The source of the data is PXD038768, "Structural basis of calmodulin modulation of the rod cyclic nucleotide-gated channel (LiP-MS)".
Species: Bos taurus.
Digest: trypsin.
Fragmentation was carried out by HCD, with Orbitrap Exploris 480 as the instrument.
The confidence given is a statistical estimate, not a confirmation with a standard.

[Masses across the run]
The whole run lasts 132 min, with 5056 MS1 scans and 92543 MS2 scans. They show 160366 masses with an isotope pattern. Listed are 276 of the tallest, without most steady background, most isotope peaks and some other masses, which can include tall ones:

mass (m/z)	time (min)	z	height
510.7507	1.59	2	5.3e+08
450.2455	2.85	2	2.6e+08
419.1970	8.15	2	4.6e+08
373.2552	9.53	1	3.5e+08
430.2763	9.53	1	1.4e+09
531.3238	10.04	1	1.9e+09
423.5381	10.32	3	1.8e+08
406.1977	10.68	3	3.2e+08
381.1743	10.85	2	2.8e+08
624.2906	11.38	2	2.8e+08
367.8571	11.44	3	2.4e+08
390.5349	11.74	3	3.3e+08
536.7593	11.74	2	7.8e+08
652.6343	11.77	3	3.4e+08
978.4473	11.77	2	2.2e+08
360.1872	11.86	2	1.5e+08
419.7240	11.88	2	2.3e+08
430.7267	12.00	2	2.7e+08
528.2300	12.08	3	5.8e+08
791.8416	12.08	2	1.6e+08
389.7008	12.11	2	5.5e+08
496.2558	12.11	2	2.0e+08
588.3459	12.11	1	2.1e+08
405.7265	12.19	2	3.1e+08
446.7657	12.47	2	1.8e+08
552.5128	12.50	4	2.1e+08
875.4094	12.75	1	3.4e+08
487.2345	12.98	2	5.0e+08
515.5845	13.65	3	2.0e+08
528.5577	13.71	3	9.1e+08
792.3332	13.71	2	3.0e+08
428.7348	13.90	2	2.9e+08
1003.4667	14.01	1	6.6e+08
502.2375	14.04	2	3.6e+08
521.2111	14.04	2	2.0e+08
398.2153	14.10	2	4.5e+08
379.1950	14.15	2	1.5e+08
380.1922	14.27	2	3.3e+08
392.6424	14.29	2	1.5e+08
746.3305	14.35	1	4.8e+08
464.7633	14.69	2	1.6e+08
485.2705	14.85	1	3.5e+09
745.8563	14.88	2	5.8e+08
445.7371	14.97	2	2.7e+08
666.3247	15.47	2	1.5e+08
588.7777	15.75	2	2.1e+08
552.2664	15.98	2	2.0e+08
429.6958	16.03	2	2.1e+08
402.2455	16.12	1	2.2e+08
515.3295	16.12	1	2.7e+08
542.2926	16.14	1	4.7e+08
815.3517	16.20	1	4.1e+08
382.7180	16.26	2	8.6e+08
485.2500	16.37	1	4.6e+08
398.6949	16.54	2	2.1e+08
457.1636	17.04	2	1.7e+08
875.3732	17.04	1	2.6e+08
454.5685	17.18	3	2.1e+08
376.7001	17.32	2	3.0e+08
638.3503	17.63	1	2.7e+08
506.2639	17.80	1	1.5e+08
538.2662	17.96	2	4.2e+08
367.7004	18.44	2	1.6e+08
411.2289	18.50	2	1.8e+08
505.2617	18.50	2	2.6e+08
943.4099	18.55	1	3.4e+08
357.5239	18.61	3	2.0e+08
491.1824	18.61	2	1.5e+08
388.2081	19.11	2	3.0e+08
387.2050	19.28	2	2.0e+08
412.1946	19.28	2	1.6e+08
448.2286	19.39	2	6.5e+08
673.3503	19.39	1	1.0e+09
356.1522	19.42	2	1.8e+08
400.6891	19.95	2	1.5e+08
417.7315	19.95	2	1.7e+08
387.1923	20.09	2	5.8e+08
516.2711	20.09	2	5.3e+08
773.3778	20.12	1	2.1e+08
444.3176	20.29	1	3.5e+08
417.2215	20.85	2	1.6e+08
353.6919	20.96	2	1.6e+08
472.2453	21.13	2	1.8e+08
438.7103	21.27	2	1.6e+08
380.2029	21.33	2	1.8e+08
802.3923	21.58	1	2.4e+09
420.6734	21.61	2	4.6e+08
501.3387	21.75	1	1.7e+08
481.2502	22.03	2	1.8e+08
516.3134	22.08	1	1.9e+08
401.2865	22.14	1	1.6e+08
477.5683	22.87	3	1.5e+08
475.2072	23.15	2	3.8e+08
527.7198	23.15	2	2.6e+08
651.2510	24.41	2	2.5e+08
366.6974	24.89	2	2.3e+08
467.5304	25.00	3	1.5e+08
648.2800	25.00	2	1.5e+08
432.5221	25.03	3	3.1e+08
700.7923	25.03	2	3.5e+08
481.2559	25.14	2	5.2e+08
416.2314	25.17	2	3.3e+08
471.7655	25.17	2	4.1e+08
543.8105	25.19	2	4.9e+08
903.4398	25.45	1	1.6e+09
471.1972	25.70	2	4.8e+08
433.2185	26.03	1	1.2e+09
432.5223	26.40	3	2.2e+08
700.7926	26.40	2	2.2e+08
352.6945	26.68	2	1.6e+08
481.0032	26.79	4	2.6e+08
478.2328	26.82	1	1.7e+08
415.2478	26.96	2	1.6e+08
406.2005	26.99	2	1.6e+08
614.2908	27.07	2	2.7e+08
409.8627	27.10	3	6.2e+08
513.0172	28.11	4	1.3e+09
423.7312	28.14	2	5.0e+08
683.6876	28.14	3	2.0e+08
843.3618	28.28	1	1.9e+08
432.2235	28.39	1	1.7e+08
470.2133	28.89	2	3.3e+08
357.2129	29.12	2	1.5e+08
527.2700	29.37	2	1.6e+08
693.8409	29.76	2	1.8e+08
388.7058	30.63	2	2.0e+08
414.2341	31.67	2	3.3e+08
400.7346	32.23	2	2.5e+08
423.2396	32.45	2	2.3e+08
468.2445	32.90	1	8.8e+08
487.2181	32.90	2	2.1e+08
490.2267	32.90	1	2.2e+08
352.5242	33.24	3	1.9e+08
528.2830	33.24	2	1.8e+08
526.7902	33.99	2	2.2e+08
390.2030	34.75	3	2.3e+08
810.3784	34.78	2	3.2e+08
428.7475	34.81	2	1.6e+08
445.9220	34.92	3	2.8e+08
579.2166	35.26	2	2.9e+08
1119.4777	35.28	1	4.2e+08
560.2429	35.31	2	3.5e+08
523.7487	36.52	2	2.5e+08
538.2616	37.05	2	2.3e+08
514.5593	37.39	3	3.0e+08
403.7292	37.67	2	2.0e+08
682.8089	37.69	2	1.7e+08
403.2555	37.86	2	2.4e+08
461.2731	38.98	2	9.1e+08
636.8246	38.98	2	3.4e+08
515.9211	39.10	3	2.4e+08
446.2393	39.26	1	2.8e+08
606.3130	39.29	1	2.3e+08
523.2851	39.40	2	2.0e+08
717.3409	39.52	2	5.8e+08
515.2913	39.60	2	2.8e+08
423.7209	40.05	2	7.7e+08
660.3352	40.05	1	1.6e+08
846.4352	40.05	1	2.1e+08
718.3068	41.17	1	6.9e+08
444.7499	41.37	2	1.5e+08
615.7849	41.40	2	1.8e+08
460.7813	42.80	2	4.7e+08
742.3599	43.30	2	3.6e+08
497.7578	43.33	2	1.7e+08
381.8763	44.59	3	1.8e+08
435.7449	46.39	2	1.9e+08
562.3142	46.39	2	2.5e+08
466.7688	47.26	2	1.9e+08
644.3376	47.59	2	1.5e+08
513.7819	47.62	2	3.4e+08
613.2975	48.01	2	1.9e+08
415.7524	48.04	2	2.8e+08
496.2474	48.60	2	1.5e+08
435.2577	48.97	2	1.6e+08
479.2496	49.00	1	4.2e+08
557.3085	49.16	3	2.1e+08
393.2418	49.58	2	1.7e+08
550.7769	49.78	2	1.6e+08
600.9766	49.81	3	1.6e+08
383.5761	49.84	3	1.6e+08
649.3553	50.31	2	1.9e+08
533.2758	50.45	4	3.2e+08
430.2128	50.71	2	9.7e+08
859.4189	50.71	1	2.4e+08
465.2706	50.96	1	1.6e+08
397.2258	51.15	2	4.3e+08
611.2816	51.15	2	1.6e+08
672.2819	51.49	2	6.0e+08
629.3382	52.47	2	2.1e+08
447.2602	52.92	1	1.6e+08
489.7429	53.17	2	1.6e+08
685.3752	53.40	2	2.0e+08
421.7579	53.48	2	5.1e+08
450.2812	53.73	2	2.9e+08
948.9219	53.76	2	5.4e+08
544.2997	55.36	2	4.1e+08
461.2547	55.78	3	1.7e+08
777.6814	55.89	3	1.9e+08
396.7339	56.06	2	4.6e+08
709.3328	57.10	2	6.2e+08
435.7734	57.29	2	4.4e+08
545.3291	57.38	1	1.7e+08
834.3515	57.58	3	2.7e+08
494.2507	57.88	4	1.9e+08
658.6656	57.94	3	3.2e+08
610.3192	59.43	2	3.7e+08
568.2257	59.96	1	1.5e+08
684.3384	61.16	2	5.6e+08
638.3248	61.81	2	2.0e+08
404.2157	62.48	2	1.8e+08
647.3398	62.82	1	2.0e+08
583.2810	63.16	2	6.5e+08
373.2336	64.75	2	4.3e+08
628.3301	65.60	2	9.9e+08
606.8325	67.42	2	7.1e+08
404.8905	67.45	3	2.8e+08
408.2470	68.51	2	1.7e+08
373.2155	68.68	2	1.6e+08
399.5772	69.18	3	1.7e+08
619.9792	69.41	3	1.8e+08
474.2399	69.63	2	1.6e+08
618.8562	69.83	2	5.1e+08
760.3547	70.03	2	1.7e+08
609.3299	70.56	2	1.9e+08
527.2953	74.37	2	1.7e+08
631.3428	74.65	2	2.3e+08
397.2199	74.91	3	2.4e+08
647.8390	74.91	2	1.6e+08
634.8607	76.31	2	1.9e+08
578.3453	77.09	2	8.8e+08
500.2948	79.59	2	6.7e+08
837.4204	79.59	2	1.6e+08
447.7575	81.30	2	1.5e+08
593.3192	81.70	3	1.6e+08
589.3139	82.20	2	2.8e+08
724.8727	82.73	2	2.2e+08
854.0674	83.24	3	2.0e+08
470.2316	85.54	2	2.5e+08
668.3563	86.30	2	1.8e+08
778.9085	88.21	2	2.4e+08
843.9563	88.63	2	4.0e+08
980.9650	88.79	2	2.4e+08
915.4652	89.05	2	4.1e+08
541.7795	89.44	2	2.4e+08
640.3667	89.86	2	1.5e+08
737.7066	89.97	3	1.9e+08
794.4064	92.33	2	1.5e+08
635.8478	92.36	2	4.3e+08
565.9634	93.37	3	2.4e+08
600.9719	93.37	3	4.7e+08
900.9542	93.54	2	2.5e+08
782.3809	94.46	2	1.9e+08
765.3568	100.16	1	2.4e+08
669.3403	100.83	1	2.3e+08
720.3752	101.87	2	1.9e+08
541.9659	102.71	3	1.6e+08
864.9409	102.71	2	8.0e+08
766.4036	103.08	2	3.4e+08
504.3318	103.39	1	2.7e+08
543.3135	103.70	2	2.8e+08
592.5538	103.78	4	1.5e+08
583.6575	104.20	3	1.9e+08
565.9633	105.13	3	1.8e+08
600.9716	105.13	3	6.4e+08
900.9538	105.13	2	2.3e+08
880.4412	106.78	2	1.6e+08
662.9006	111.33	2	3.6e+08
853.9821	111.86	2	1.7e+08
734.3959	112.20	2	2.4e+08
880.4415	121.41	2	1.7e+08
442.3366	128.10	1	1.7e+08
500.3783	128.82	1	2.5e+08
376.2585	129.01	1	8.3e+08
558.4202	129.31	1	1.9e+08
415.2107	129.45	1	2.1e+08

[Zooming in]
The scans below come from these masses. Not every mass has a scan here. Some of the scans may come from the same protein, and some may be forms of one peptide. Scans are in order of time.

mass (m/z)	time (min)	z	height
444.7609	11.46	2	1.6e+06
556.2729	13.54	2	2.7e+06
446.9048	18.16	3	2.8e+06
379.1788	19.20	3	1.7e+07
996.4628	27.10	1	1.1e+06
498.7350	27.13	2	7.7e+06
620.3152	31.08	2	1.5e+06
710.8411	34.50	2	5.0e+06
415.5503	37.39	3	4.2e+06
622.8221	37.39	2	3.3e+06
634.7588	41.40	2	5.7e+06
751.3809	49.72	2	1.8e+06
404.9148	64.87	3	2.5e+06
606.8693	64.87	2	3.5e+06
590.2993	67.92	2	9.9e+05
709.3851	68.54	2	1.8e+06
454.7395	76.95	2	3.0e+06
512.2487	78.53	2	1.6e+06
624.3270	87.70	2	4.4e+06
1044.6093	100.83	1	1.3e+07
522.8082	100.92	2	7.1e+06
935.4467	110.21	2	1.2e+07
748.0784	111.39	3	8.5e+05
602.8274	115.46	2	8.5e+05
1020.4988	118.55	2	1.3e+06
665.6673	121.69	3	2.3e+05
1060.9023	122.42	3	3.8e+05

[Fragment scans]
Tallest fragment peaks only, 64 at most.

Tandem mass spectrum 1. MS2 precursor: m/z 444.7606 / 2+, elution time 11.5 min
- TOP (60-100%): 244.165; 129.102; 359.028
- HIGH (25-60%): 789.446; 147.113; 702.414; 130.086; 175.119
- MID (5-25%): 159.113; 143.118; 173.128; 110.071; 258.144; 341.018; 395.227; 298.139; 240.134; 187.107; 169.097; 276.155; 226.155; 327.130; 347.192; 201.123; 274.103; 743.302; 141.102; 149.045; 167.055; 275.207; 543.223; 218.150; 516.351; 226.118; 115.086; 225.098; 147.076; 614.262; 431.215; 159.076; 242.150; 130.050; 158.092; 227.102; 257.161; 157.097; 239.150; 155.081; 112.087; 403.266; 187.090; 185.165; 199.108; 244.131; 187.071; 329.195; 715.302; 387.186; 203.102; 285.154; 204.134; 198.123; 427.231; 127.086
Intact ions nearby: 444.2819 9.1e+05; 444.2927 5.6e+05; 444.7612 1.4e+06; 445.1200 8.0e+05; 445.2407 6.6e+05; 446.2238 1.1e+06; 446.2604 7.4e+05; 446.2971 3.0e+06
Leading candidate: VSGEIQKK [99%]
Protein: 14 kDa phosphohistidine phosphatase (PHPT1, Q32PA4)
Identified fragments: y1-H2O+ (129.102), y1-NH3+ (130.086), y1+ (147.113), a2+ (159.113), b2-H2O+ (169.097), b2+ (187.107), b3-H2O+ (226.118), b3+ (244.131), internal SGE (274.103), y2+ (275.207), internal SGEI (387.186), y7++ (395.227), y3+ (403.266), y4+ (516.351), y6+ (702.414), y7+ (789.446)

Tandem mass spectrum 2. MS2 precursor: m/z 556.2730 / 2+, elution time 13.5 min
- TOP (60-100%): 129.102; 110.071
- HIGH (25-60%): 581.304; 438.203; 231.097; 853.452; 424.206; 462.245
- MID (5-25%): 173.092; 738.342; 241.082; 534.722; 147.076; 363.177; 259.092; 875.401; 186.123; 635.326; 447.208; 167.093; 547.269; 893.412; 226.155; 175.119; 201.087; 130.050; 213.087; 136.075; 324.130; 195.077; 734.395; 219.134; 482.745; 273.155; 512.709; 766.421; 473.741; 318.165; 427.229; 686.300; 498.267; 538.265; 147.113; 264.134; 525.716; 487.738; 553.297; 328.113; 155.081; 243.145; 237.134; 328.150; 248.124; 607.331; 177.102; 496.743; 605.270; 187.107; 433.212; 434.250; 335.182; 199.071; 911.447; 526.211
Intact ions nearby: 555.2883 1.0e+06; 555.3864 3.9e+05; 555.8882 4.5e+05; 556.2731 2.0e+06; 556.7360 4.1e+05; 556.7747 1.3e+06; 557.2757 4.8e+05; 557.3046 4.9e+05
Leading candidate: EESGKPGAHVT [99%]
Protein: Heterogeneous nuclear ribonucleoproteins A2/B1 (HNRNPA2B1, Q2HJ60)
Identified fragments: imm(H) (110.071), internal PG (155.081), internal GK (186.123), y2+ (219.134), internal KP (226.155), a2+ (231.097), internal HV (237.134), b2-H2O+ (241.082), b2+ (259.092), internal SGK (273.155), b3-H2O+ (328.113), internal PGAH (363.177), y4+ (427.229), b9-H2O++ (438.203), b9++ (447.208), internal PGAHV (462.245), y10-H2O++ (482.745), b10-H2O++ (487.738), b10++ (496.743), precursor-H2O++ (547.269), y6+ (581.304), b8-H2O+ (738.342), y8+ (766.421), y9+ (853.452), b9-H2O+ (875.401), b9+ (893.412)

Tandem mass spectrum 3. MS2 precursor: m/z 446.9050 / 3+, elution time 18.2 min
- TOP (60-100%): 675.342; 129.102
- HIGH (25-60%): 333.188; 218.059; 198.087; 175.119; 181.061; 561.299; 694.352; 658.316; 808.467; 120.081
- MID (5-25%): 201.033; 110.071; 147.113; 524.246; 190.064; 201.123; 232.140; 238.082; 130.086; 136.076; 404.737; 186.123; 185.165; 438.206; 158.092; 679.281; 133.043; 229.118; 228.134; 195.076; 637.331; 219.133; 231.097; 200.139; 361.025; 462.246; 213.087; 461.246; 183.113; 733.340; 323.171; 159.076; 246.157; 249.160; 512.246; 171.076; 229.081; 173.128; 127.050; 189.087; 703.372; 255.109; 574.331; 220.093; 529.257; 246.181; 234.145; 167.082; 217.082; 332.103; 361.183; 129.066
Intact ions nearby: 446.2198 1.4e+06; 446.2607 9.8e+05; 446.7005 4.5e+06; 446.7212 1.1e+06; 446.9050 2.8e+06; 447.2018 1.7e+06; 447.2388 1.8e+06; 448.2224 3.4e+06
Leading candidate: EESGKPGAHVTVK [90%]
Protein: Heterogeneous nuclear ribonucleoproteins A2/B1 (HNRNPA2B1, Q2HJ60)
Identified fragments: imm(H) (110.071), y1-H2O+ (129.102), y1-NH3+ (130.086), y1+ (147.113), a2+ (231.097), y2+ (246.181), y8++ (404.737), b9-H2O++ (438.206), y8+ (808.467)

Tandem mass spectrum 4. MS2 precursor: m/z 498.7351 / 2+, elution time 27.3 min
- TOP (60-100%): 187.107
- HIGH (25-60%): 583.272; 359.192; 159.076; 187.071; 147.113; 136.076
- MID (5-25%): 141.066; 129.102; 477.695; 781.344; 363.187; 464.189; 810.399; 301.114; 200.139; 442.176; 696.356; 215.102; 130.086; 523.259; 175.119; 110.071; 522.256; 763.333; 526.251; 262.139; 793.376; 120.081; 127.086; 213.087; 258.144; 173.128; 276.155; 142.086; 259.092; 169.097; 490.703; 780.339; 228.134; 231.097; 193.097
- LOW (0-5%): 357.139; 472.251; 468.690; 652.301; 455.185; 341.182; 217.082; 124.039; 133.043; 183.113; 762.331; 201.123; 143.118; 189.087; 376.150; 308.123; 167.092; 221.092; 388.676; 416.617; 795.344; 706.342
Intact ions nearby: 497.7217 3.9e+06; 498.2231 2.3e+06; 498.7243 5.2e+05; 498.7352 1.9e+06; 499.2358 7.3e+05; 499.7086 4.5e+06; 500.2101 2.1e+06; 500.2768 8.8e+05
Leading candidate: GENIGYSEK [99%]
Protein: Sodium/potassium-transporting ATPase subunit beta (ATP1B1, G3MWR4)
Identified fragments: y1-H2O+ (129.102), y1-NH3+ (130.086), imm(Y) (136.076), y1+ (147.113), a2+ (159.076), b2+ (187.071), y2-H2O+ (258.144), y2+ (276.155), b3+ (301.114), internal GYS (308.123), y3+ (363.187), y4+ (526.251), y5+ (583.272), y6+ (696.356), y7-NH3+ (793.376), y7+ (810.399)

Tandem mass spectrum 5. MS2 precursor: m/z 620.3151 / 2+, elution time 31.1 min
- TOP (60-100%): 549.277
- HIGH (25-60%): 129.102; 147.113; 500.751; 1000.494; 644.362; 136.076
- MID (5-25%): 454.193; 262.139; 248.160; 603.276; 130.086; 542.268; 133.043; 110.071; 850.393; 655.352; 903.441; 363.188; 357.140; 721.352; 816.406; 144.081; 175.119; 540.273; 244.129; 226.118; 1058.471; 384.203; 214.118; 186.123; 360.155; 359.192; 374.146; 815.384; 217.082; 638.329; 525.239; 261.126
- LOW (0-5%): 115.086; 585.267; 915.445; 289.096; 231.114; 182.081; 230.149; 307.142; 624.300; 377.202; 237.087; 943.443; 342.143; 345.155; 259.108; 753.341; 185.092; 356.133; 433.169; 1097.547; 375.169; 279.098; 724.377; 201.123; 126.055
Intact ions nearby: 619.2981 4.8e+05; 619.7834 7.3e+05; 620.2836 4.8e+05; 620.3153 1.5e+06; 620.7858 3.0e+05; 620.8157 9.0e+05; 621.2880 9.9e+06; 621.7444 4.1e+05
Leading candidate: AAPPSGDPAVETK [99%]
Protein: 14 kDa phosphohistidine phosphatase (PHPT1, Q32PA4)
Identified fragments: a2+ (115.086), y1-H2O+ (129.102), y1-NH3+ (130.086), y1+ (147.113), internal PS (185.092), y2-H2O+ (230.149), y2+ (248.160), internal PSGD (357.140), y3-H2O+ (359.192), y3+ (377.202), internal PPSGD (454.193), y10++ (500.751), y11-H2O++ (540.273), y11++ (549.277), y6+ (644.362), y8+ (816.406), y9+ (903.441), y10+ (1000.494), y11+ (1097.547)

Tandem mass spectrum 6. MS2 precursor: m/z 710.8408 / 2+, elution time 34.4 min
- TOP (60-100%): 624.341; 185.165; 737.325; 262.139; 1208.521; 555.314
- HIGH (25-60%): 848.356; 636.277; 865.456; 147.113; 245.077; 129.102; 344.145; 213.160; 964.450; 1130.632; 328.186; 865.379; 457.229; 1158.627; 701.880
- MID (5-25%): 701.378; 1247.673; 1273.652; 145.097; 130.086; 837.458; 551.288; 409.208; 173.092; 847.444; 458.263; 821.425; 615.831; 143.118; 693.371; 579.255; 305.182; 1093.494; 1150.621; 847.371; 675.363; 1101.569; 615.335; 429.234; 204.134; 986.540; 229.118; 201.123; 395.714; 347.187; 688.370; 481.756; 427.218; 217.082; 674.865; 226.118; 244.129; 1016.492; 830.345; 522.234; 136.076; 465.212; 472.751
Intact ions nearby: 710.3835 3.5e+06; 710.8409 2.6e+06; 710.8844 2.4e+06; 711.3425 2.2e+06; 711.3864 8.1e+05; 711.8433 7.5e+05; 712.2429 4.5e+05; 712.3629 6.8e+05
Leading candidate: LVDEVQTGGGC(cam)TGK [99%]
Protein: 4-aminobutyrate aminotransferase, mitochondrial (ABAT, F1MFB7)
Identified fragments: y1-H2O+ (129.102), y1-NH3+ (130.086), y1+ (147.113), a2+ (185.165), internal EV-CO (201.123), y2+ (204.134), b2+ (213.160), internal DE-CO (217.082), internal EV (229.118), internal DE (245.077), y3+ (305.182), b3+ (328.186), internal VDE (344.145), a4+ (429.234), b4+ (457.229), y4+ (465.212), y5+ (522.234), y6+ (579.255), y7+ (636.277), y8+ (737.325), y9-H2O+ (847.371), y9-NH3+ (848.356), y9+ (865.379), y10+ (964.450), y11+ (1093.494), y12+ (1208.521)

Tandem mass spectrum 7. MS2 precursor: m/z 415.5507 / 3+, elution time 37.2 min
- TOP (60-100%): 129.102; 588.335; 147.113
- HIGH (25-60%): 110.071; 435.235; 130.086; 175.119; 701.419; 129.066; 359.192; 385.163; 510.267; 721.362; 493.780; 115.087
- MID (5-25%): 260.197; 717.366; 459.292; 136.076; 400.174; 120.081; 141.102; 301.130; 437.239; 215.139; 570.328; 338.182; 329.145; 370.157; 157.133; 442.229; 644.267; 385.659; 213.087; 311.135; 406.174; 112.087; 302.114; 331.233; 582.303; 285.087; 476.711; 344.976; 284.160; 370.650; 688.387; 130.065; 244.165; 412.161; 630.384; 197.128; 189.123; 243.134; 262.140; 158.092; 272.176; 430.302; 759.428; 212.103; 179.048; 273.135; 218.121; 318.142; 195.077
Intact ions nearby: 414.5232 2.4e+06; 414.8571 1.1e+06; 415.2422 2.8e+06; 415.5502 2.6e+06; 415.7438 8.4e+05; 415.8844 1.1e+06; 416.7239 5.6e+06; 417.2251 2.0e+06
Leading candidate: EELRPNAPYR [99%]
Protein: 4-aminobutyrate aminotransferase, mitochondrial (ABAT, F1MFB7)
Identified fragments: imm(R-NH3) (112.087), imm(Y) (136.076), y1-NH3+ (158.092), y1+ (175.119), y3++ (218.121), y2+ (338.182), y6++ (359.192), y3+ (435.235), y7++ (437.239), y8++ (493.780), b4-H2O+ (510.267), y6+ (717.366), b6-H2O+ (721.362)

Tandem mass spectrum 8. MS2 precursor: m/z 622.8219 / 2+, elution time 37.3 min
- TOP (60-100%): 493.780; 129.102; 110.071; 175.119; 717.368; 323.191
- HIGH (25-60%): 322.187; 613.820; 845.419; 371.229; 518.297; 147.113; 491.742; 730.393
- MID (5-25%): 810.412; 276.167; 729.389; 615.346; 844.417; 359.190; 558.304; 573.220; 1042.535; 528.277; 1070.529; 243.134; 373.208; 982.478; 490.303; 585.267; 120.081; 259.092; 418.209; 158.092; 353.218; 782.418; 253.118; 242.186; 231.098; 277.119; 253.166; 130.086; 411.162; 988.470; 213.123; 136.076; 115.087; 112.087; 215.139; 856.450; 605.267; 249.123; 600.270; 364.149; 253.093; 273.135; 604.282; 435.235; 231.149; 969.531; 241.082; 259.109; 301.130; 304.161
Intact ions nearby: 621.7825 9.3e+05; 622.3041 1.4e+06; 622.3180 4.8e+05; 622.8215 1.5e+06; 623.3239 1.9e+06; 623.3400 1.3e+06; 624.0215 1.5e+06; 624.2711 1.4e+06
The same neutral mass as scan 7, in a different charge state and at about the same time. Recurring here: that scan's y1+, y3+, y6+, y6++ and y8++.
Leading candidate: EELRPNAPYR [95%]
Protein: 4-aminobutyrate aminotransferase, mitochondrial (ABAT, F1MFB7)
Identified fragments: imm(R-NH3) (112.087), imm(Y) (136.076), y1-NH3+ (158.092), y1+ (175.119), a2+ (231.098), b2-H2O+ (241.082), b2+ (259.092), b5-H2O++ (304.161), y6++ (359.190), y3-NH3+ (418.209), y3+ (435.235), y8++ (493.780), b4+ (528.277), y9++ (558.304), precursor-H2O++ (613.820), y6+ (717.368), a7+ (782.418), b7+ (810.412), y7-NH3+ (856.450), y8-NH3+ (969.531), a9+ (1042.535), b9+ (1070.529)

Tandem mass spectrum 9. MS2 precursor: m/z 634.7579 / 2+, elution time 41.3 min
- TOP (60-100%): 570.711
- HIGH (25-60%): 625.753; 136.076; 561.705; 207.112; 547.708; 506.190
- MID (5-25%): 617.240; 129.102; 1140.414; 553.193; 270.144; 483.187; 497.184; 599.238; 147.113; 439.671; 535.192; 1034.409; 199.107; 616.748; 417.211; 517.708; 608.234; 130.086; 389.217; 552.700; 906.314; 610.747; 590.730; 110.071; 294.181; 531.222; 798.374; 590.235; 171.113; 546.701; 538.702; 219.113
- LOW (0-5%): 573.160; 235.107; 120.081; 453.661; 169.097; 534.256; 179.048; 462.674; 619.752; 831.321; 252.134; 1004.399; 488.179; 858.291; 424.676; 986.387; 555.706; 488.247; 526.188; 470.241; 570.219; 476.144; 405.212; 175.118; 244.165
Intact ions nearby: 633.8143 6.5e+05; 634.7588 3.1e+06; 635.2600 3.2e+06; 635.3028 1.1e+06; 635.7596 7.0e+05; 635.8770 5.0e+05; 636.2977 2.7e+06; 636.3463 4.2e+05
Leading candidate: AYGENIGYSEK and a calcium ion in place of two protons (+37.947 Da), position not fixed by the fragments [60%]; else something unlisted [40%]
Protein: Sodium/potassium-transporting ATPase subunit beta (ATP1B1, G3MWR4), if the peptide is right
Identified fragments: y1-H2O+ (129.102), y1-NH3+ (130.086), imm(Y) (136.076), y1+ (147.113), a2+ (207.112), b2+ (235.107), y9++ (517.708), b5+ (573.160), y10-H2O++ (590.235), y10-NH3++ (590.730), y10++ (599.238), precursor-H2O++ (625.753), y9+ (1034.409)

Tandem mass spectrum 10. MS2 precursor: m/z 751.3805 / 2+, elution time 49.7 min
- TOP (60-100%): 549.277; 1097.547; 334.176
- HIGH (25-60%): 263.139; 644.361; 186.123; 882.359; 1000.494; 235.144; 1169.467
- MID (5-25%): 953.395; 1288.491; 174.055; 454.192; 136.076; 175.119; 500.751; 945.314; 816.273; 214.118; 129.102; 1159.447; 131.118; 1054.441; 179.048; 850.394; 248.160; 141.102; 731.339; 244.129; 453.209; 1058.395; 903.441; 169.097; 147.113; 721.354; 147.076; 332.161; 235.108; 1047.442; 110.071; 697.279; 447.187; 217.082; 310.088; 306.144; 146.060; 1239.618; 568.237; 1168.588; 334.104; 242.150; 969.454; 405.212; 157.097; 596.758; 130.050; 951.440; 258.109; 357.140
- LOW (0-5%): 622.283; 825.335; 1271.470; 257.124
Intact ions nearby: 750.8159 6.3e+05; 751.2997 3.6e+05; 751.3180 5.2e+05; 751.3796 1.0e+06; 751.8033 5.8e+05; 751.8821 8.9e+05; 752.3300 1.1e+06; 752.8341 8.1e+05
Against scan 5, this peptide measures about 262.13 Da heavier. Recurring here: that scan's y1+, y2+, y6+, y9+, y10+, y10++, y11+ and y11++.
Leading candidate: VYAAPPSGDPAVETK [99%]
Protein: 14 kDa phosphohistidine phosphatase (PHPT1, Q32PA4)
Identified fragments: y1-H2O+ (129.102), imm(Y) (136.076), internal AP-CO (141.102), y1+ (147.113), internal AP (169.097), internal YA (235.108), a2+ (235.144), y2+ (248.160), b2+ (263.139), internal YAA (306.144), b3+ (334.176), internal PSGD (357.140), b4+ (405.212), internal PPSGD (454.192), y10++ (500.751), y11++ (549.277), y6+ (644.361), y9+ (903.441), y10+ (1000.494), y11+ (1097.547), y12+ (1168.588), y13+ (1239.618)

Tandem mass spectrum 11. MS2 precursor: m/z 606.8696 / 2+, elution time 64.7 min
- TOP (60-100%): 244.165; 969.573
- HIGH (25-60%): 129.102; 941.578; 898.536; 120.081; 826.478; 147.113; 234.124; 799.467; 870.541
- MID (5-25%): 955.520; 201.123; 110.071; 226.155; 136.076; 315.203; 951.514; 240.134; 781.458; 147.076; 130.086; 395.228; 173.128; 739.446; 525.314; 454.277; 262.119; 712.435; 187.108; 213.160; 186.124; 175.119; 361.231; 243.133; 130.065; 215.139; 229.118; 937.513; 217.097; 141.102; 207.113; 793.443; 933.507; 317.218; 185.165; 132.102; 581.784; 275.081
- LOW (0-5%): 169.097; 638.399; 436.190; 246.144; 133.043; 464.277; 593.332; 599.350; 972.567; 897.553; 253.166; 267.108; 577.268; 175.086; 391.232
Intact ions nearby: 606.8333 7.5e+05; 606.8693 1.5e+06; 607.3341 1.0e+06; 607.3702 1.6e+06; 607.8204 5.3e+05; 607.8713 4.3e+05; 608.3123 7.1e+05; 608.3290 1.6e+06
Leading candidate: LRESLLSVAPK [99%]
Protein: 4-aminobutyrate aminotransferase, mitochondrial (ABAT, F1MFB7)
Identified fragments: y1-H2O+ (129.102), y1-NH3+ (130.086), y1+ (147.113), y2-H2O+ (226.155), y2+ (244.165), b2-NH3+ (253.166), y3+ (315.203), b7-H2O++ (391.232), b5+ (599.350), b6+ (712.435), b7-H2O+ (781.458), b7+ (799.467), a8+ (870.541), b8+ (898.536), a9+ (941.578), b9+ (969.573)
Likely co-fragmented peptide: GSLESTLAHGLK [z=2] - y3+ (317.218), y4+ (454.277), y5+ (525.314), y6+ (638.399), y7+ (739.446), y8+ (826.478), y9+ (955.520)

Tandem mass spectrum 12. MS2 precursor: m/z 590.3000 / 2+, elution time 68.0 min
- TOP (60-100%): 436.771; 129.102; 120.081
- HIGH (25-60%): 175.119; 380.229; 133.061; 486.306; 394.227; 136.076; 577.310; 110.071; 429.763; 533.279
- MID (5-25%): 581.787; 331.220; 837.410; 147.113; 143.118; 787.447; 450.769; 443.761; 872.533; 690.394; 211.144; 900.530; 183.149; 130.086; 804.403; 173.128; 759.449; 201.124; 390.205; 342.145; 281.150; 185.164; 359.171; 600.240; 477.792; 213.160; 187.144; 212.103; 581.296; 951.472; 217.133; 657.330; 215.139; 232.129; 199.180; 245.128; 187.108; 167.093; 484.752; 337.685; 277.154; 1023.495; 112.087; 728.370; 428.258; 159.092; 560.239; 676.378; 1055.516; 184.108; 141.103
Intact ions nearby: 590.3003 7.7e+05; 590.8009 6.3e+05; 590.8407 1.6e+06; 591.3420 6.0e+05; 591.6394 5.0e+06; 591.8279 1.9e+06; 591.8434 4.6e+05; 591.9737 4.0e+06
Leading candidate: NPFFLDDRR [99%]
Protein: Acid ceramidase (ASAH1, Q17QB3)
Identified fragments: imm(R-NH3) (112.087), imm(F) (120.081), y1+ (175.119), a2+ (184.108), b2+ (212.103), y2+ (331.220), y5++ (337.685), b3-NH3+ (342.145), b3+ (359.171), y7++ (484.752), y8++ (533.279), precursor-H2O++ (581.296), precursor-NH3++ (581.787), y5-NH3+ (657.330), y6-NH3+ (804.403), y7-NH3+ (951.472)

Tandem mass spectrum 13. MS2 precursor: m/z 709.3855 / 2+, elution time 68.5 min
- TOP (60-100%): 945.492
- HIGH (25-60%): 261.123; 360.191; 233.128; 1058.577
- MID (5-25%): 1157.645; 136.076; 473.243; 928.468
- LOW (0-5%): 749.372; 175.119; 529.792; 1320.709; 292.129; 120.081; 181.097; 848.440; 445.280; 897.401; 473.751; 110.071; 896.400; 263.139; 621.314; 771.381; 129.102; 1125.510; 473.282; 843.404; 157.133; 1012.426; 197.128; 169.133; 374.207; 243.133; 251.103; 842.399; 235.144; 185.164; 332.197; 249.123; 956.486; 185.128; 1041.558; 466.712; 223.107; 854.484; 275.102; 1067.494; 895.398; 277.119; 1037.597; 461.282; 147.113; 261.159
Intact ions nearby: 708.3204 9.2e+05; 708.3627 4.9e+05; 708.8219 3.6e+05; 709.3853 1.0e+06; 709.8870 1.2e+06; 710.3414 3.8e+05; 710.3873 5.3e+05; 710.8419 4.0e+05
Leading candidate: PYVLPVQC(cam)TGKR [99%]
Protein: Sodium/potassium-transporting ATPase subunit beta (ATP1B1, G3MWR4)
Identified fragments: imm(Y) (136.076), internal PV-CO (169.133), y1+ (175.119), internal PV (197.128), a2+ (233.128), internal YV-CO (235.144), b2+ (261.123), internal YV (263.139), a3+ (332.197), b3+ (360.191), y4+ (461.282), y9++ (529.792), y5+ (621.314), y6+ (749.372), y7+ (848.440), y8-NH3+ (928.468), y8+ (945.492), y9-NH3+ (1041.558), y9+ (1058.577), y10+ (1157.645), y11+ (1320.709)

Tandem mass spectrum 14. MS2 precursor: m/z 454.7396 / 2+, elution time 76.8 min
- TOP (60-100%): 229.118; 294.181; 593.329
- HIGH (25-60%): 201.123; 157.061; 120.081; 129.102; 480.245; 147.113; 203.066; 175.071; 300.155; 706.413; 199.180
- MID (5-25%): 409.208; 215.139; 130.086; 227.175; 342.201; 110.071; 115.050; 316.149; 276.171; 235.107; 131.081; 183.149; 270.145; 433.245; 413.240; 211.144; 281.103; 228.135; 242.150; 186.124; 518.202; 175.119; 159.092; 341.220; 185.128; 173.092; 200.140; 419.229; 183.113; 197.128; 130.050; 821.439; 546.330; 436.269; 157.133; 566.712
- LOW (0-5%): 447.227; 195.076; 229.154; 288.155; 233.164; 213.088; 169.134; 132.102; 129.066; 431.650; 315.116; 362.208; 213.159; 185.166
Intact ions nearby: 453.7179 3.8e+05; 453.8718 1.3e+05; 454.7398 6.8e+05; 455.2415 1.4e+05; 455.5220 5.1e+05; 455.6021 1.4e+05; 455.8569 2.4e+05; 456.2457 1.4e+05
Leading candidate: SDILADFK [99%]
Protein: 4-aminobutyrate aminotransferase, mitochondrial (ABAT, F1MFB7)
Identified fragments: imm(F) (120.081), y1-H2O+ (129.102), y1-NH3+ (130.086), y1+ (147.113), internal LA-CO (157.133), a2+ (175.071), internal LA (185.128), internal IL-CO (199.180), internal DI-CO (201.123), b2+ (203.066), internal IL (227.175), internal DI (229.118), y2-H2O+ (276.171), a3+ (288.155), y2+ (294.181), internal LAD (300.155), b3+ (316.149), internal DIL (342.201), y3+ (409.208), internal DILA (413.240), internal LADF (447.227), y4+ (480.245), y5+ (593.329), y6+ (706.413), y7+ (821.439)

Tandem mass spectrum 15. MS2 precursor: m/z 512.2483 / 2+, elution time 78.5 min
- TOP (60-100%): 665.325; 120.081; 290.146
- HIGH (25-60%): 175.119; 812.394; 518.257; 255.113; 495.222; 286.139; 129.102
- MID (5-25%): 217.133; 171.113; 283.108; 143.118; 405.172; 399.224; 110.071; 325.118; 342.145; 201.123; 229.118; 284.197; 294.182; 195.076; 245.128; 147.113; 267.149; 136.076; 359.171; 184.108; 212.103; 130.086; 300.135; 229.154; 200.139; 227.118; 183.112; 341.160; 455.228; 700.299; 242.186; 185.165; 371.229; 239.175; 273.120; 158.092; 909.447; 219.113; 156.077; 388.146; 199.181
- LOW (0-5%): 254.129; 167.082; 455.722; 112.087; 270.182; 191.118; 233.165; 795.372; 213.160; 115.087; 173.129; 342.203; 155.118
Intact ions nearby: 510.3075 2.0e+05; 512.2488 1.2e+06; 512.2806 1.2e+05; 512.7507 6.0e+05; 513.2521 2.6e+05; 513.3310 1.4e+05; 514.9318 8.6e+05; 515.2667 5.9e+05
Relative to scan 12, the neutral mass is about 156.10 Da lighter. Shared peaks include scan 12's b2+, b3+ and y1+. Moved by the same mass, divided by the ion's charge: scan 12's y8++ to 455.228 (y7++ here).
Leading candidate: NPFFLDDR [99%]
Protein: Acid ceramidase (ASAH1, Q17QB3)
Identified fragments: imm(R-NH3) (112.087), imm(F) (120.081), y1-NH3+ (158.092), y1+ (175.119), a2+ (184.108), b2-NH3+ (195.076), internal LD-CO (201.123), b2+ (212.103), internal PF-CO (217.133), internal LD (229.118), internal PF (245.128), y2-NH3+ (273.120), y2+ (290.146), b3-H2O+ (341.160), b3-NH3+ (342.145), b3+ (359.171), y3-NH3+ (388.146), y3+ (405.172), y7++ (455.228), y4+ (518.257), y5+ (665.325), y6-NH3+ (795.372), y6+ (812.394), y7+ (909.447)

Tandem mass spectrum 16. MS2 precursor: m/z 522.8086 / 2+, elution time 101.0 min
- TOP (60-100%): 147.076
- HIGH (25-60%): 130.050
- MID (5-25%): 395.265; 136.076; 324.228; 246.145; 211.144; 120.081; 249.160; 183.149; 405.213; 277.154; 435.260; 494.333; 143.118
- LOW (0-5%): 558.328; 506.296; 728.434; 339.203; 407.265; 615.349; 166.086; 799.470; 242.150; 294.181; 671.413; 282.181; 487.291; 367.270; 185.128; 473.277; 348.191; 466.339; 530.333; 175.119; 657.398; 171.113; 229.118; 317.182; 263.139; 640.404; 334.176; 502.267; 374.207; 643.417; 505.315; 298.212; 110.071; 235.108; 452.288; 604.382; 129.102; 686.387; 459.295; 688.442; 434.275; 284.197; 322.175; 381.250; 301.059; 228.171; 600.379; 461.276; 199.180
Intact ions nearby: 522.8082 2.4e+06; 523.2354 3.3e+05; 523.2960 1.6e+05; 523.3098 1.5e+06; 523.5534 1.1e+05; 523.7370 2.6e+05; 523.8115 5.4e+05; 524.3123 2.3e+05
Leading candidate: YLQPLLAVQ [99%]
Protein: Sodium/potassium-transporting ATPase subunit beta (ATP1B1, G3MWR4)
Identified fragments: y1-NH3+ (130.050), imm(Y) (136.076), internal AV-CO (143.118), y1+ (147.076), internal AV (171.113), internal PL-CO (183.149), internal LA (185.128), internal PL (211.144), y2-NH3+ (229.118), internal LQ (242.150), y2+ (246.145), a2+ (249.160), b2+ (277.154), internal LAV (284.197), internal LLA (298.212), y3+ (317.182), internal PLL (324.228), internal LQP (339.203), internal PLLA (395.265), b3+ (405.213), internal LQPL (452.288), internal PLLAV (494.333), b4+ (502.267), b5+ (615.349), y6+ (640.404), b6+ (728.434), b7+ (799.470)

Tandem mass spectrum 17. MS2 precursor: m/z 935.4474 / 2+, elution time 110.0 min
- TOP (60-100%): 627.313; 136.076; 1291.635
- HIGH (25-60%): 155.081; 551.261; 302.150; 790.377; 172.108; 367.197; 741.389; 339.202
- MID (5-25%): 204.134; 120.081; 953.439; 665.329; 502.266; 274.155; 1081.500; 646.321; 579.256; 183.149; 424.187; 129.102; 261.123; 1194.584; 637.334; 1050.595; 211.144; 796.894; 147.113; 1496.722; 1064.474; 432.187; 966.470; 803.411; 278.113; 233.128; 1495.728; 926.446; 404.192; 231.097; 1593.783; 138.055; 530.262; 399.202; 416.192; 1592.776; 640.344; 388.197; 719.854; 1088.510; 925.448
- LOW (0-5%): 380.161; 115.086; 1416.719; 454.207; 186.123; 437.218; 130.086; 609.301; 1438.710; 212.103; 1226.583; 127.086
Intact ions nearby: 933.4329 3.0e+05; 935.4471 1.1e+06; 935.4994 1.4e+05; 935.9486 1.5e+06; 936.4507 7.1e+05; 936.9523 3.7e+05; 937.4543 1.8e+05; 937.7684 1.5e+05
Leading candidate: GGYPGFPLQYYPYYGK [99%]
Protein: Sodium/potassium-transporting ATPase subunit beta (ATP1B1, G3MWR4)
Identified fragments: imm(F) (120.081), internal PG-CO (127.086), y1-H2O+ (129.102), y1-NH3+ (130.086), imm(Y) (136.076), y1+ (147.113), internal PG (155.081), internal PL-CO (183.149), y2-H2O+ (186.123), y2+ (204.134), internal PL (211.144), internal YP-CO (233.128), internal YP (261.123), b3+ (278.113), internal PGF (302.150), internal PLQ (339.202), y3+ (367.197), internal PGFP (399.202), a5+ (404.192), internal YYP (424.187), b5+ (432.187), internal PLQY (502.266), y4+ (530.262), a6+ (551.261), b6+ (579.256), y5+ (627.313), internal PGFPLQ (640.344), y10++ (646.321), internal PLQYY (665.329), y11++ (719.854), y6+ (790.377), y13++ (796.894), precursor-H2O++ (926.446), y7+ (953.439), y8-NH3+ (1064.474), y8+ (1081.500), y9+ (1194.584), y10+ (1291.635), y11+ (1438.710), y12+ (1495.728), y12+ M+1 (1496.722), y13+ (1592.776), y13+ M+1 (1593.783)

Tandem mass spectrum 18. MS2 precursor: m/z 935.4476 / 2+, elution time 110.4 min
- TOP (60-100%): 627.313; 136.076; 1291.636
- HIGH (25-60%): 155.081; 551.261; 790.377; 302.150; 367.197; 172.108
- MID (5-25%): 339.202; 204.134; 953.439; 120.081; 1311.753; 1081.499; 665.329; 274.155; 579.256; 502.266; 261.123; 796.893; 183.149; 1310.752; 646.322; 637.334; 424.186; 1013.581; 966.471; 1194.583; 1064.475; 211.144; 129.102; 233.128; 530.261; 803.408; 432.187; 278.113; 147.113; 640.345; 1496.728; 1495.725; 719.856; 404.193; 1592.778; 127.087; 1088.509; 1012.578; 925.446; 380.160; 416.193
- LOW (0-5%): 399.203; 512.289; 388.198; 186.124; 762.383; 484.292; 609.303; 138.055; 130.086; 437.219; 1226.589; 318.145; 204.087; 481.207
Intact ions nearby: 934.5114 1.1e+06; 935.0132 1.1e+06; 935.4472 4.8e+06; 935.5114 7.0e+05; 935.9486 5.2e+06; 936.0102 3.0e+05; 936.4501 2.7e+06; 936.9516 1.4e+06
Same precursor as scan 17 and at about the same time. Shared peaks include that scan's y8+, y9+, y10+, y10++, y11++, y12+, y13+ and y13++.
Leading candidate: GGYPGFPLQYYPYYGK [99%]
Protein: Sodium/potassium-transporting ATPase subunit beta (ATP1B1, G3MWR4)
Identified fragments: imm(F) (120.081), internal PG-CO (127.087), y1-H2O+ (129.102), y1-NH3+ (130.086), imm(Y) (136.076), y1+ (147.113), internal PG (155.081), internal PL-CO (183.149), y2-H2O+ (186.124), y2+ (204.134), internal PL (211.144), internal YP-CO (233.128), internal YP (261.123), b3+ (278.113), internal PGF (302.150), internal GYP (318.145), internal PLQ (339.202), y3+ (367.197), internal PGFP (399.203), a5+ (404.193), internal YYP (424.186), b5+ (432.187), internal PYYG (481.207), internal PLQY (502.266), internal PGFPL (512.289), y4+ (530.261), a6+ (551.261), b6+ (579.256), y5+ (627.313), internal PGFPLQ (640.345), y10++ (646.322), internal PLQYY (665.329), y11++ (719.856), internal PLQYYP (762.383), y6+ (790.377), y13++ (796.893), y7+ (953.439), y8-NH3+ (1064.475), y8+ (1081.499), y9+ (1194.583), y10+ (1291.636), y12+ (1495.725), y12+ M+1 (1496.728), y13+ (1592.778)

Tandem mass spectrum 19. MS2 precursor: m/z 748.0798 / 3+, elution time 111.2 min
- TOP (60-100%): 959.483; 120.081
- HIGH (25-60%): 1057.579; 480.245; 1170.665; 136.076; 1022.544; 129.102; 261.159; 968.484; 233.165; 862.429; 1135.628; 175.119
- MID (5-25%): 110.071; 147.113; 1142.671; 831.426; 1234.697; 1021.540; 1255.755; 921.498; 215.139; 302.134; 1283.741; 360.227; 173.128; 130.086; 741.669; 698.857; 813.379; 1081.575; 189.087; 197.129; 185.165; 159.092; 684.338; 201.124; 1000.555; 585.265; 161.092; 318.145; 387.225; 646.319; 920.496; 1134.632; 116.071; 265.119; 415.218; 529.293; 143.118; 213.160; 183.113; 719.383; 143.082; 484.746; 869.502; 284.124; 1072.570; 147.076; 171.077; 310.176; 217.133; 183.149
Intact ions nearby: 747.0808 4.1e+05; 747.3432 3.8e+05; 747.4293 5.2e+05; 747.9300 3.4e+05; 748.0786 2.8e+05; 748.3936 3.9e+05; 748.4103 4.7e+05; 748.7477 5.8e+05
Leading candidate: STFINRPALGILPPENFVEK [90%]
Protein: 4-aminobutyrate aminotransferase, mitochondrial (ABAT, F1MFB7)
Identified fragments: imm(F) (120.081), y1-H2O+ (129.102), y1-NH3+ (130.086), y1+ (147.113), a2+ (161.092), b2-H2O+ (171.077), b2+ (189.087), internal FI-CO (233.165), internal FI (261.159), b3-H2O+ (318.145), y8++ (480.245), b10++ (529.293), internal PPENF (585.265), internal PPENFV (684.338), b6+ (719.383), y7+ (862.429), y8+ (959.483), b9+ (1000.555), b10+ (1057.579), y9+ (1072.570), a11+ (1142.671), b11+ (1170.665), a12+ (1255.755), b12+ (1283.741)

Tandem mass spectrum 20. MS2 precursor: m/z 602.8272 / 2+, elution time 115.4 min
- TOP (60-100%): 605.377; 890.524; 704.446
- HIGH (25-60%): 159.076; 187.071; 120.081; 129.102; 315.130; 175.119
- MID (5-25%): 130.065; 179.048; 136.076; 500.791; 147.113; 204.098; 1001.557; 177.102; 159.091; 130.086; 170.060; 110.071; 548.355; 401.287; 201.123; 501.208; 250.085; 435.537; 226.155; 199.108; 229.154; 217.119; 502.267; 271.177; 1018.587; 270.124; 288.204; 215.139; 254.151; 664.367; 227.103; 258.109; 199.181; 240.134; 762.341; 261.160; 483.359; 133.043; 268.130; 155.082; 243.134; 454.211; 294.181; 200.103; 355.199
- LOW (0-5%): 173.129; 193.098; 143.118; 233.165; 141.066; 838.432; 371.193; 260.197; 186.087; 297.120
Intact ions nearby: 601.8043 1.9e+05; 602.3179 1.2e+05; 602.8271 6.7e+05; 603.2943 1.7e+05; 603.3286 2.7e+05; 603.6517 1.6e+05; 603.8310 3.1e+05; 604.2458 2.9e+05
Leading candidate: DAQWVGFIIR [99%]
Protein: Acid ceramidase (ASAH1, Q17QB3)
Identified fragments: imm(F) (120.081), a2+ (159.076), imm(W) (159.091), y1+ (175.119), b2+ (187.071), internal AQ (200.103), internal FI-CO (233.165), internal FI (261.160), y2-NH3+ (271.177), y2+ (288.204), b3-H2O+ (297.120), b3+ (315.130), y3+ (401.287), b4+ (501.208), y4+ (548.355), y5+ (605.377), y6+ (704.446), y7+ (890.524), y8-NH3+ (1001.557), y8+ (1018.587)

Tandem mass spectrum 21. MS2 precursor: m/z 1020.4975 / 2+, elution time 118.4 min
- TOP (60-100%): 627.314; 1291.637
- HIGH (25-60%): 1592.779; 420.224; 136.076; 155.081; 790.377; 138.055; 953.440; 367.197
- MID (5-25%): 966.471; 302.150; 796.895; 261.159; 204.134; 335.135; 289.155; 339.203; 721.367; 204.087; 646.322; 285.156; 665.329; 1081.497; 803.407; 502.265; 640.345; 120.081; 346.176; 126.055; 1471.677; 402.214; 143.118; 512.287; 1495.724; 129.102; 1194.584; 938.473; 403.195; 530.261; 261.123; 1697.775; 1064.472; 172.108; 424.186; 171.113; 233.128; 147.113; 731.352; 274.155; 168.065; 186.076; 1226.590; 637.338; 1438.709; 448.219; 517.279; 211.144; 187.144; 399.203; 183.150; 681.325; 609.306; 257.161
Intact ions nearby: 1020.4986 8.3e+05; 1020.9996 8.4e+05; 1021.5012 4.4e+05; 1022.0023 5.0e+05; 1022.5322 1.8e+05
Compared with scan 18, the neutral mass is about 170.10 Da heavier. The peaks in common include that scan's y7+, y8+, y9+, y10+, y10++, y12+, y13+ and y13++. Shifted by that mass: scan 18's b3+ to 448.219 (b5+ here).
Leading candidate: GLGGYPGFPLQYYPYYGK [99%]
Protein: Sodium/potassium-transporting ATPase subunit beta (ATP1B1, G3MWR4)
Identified fragments: imm(F) (120.081), y1-H2O+ (129.102), imm(Y) (136.076), a2+ (143.118), y1+ (147.113), internal PG (155.081), b2+ (171.113), internal PL-CO (183.150), y2+ (204.134), internal PL (211.144), internal YP-CO (233.128), a4+ (257.161), internal YP (261.123), b4+ (285.156), internal PGF (302.150), internal PLQ (339.203), y3+ (367.197), internal PGFP (399.203), a5+ (420.224), internal YYP (424.186), b5+ (448.219), internal PLQY (502.265), internal PGFPL (512.287), y4+ (530.261), y5+ (627.314), internal PGFPLQ (640.345), y10++ (646.322), internal PLQYY (665.329), b8-H2O+ (731.352), y6+ (790.377), y13++ (796.895), y7+ (953.440), y8-NH3+ (1064.472), y8+ (1081.497), y9+ (1194.584), y10+ (1291.637), y11+ (1438.709), y12+ (1495.724), y13+ (1592.779)

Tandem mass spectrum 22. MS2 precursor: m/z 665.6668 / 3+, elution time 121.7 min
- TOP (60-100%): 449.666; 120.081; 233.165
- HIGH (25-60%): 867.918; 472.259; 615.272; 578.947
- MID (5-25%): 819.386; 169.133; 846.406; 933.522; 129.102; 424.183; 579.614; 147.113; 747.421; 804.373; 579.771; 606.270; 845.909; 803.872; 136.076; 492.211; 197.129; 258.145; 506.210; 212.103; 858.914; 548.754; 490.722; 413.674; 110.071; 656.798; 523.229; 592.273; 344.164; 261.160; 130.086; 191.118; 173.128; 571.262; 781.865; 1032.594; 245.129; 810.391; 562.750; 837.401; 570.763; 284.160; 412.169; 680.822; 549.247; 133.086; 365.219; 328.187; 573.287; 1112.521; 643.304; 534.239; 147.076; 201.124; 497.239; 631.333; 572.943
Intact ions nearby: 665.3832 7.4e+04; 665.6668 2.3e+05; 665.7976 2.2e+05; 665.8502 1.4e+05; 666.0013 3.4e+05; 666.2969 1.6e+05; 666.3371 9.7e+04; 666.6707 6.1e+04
Leading candidate: IFPGDTILETGEVIPPMK, carrying a calcium ion in place of two protons (+37.947 Da) at an undetermined site [40%]; else something unlisted [60%]
Protein: NADH dehydrogenase [ubiquinone] 1 beta subcomplex subunit 6 (NDUFB6, Q02367), if the peptide is right
Identified fragments: imm(F) (120.081), y1-H2O+ (129.102), y1-NH3+ (130.086), y1+ (147.113), a2+ (233.165), b2+ (261.160), y4+ (472.259), y16+++ (578.947), y15-H2O++ (810.391), y15++ (819.386), y16-H2O++ (858.914), y16++ (867.918)

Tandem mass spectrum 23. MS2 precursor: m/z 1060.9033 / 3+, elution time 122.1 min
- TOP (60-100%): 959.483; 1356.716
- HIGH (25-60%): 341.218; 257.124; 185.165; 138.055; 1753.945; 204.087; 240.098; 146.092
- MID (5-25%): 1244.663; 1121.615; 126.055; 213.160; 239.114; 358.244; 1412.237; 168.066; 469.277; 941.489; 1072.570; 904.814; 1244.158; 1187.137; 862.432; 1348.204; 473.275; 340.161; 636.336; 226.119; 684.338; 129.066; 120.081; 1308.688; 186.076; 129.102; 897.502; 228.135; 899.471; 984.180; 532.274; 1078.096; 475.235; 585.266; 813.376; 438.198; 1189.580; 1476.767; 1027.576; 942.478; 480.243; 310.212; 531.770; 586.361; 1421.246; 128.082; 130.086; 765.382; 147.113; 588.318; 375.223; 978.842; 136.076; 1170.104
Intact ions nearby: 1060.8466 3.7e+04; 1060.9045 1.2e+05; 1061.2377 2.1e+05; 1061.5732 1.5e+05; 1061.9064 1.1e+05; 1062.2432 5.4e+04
Compared with scan 19, the neutral mass is about 938.47 Da heavier. Recurring here: scan 19's y1+, y7+, y8+, y8++ and y9+.
Leading candidate: LVQQPQNMSTFINRPALGILPPENFVEK [99%]
Protein: 4-aminobutyrate aminotransferase, mitochondrial (ABAT, F1MFB7)
Identified fragments: imm(F) (120.081), y1-H2O+ (129.102), y1-NH3+ (130.086), y1+ (147.113), a2+ (185.165), b2+ (213.160), internal QP (226.119), internal VQ (228.135), internal QQ (257.124), internal PQN (340.161), b3+ (341.218), y3+ (375.223), internal PPEN (438.198), b4+ (469.277), y8++ (480.243), internal PPENF (585.266), y5+ (636.336), internal PPENFV (684.338), y6+ (765.382), y7+ (862.432), y16++ (897.502), y8+ (959.483), y18++ (1027.576), y9+ (1072.570), y19++ (1078.096), y20++ (1121.615), y21++ (1187.137), y22++ (1244.158), y22++ M+1 (1244.663), y24-NH3++ (1348.204), y24++ (1356.716), y25-NH3++ (1412.237)

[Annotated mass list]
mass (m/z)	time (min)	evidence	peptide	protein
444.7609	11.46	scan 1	VSGEIQKK	PHPT1
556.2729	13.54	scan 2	EESGKPGAHVT	HNRNPA2B1
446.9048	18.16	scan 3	EESGKPGAHVTVK	HNRNPA2B1
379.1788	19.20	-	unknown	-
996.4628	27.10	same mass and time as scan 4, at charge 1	GENIGYSEK	ATP1B1
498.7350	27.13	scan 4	GENIGYSEK	ATP1B1
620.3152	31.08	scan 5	AAPPSGDPAVETK	PHPT1
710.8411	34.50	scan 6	LVDEVQTGGGC(cam)TGK	ABAT
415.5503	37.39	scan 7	EELRPNAPYR	ABAT
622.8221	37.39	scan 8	EELRPNAPYR	ABAT
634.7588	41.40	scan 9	AYGENIGYSEK plus a calcium ion in place of two protons (+37.947 Da), site not determined (uncertain)	ATP1B1, if the peptide is right
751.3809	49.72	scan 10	VYAAPPSGDPAVETK	PHPT1
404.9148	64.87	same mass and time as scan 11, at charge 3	LRESLLSVAPK	ABAT
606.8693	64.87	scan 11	LRESLLSVAPK	ABAT
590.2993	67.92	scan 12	NPFFLDDRR	ASAH1
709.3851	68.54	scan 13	PYVLPVQC(cam)TGKR	ATP1B1
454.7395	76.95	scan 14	SDILADFK	ABAT
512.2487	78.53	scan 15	NPFFLDDR	ASAH1
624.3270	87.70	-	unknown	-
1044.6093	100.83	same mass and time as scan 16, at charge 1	YLQPLLAVQ	ATP1B1
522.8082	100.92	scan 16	YLQPLLAVQ	ATP1B1
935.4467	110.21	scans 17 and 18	GGYPGFPLQYYPYYGK	ATP1B1
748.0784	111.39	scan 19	STFINRPALGILPPENFVEK	ABAT
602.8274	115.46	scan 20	DAQWVGFIIR	ASAH1
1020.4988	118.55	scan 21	GLGGYPGFPLQYYPYYGK	ATP1B1
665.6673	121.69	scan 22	IFPGDTILETGEVIPPMK + a calcium ion in place of two protons (+37.947 Da) (site open) (only a guess)	NDUFB6, if the peptide is right
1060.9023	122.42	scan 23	LVQQPQNMSTFINRPALGILPPENFVEK	ABAT

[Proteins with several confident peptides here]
- Scans 1, 5 and 10: 3 peptides of 14 kDa phosphohistidine phosphatase (PHPT1, Q32PA4). These scans cover residues 27-41 and 60-67 of its 125 residues.
- Scans 2 and 3: 2 peptides of Heterogeneous nuclear ribonucleoproteins A2/B1 (HNRNPA2B1, Q2HJ60). These scans cover residues 88-100 of its 341 residues.
- Scans 4, 13, 16, 17, 18 and 21: 5 peptides of Sodium/potassium-transporting ATPase subunit beta (ATP1B1, G3MWR4). These scans cover residues 206-217, 231-248, 254-262 and 280-288 of its 303 residues. Scan 9 may belong here too.
- Scans 6, 7, 8, 11, 14, 19 and 23: 6 peptides of 4-aminobutyrate aminotransferase, mitochondrial (ABAT, F1MFB7). These scans cover residues 115-153, 335-348, 379-388 and 504-511 of its 511 residues.
- Scans 12, 15 and 20: 3 peptides of Acid ceramidase (ASAH1, Q17QB3). These scans cover residues 245-254 and 326-334 of its 395 residues.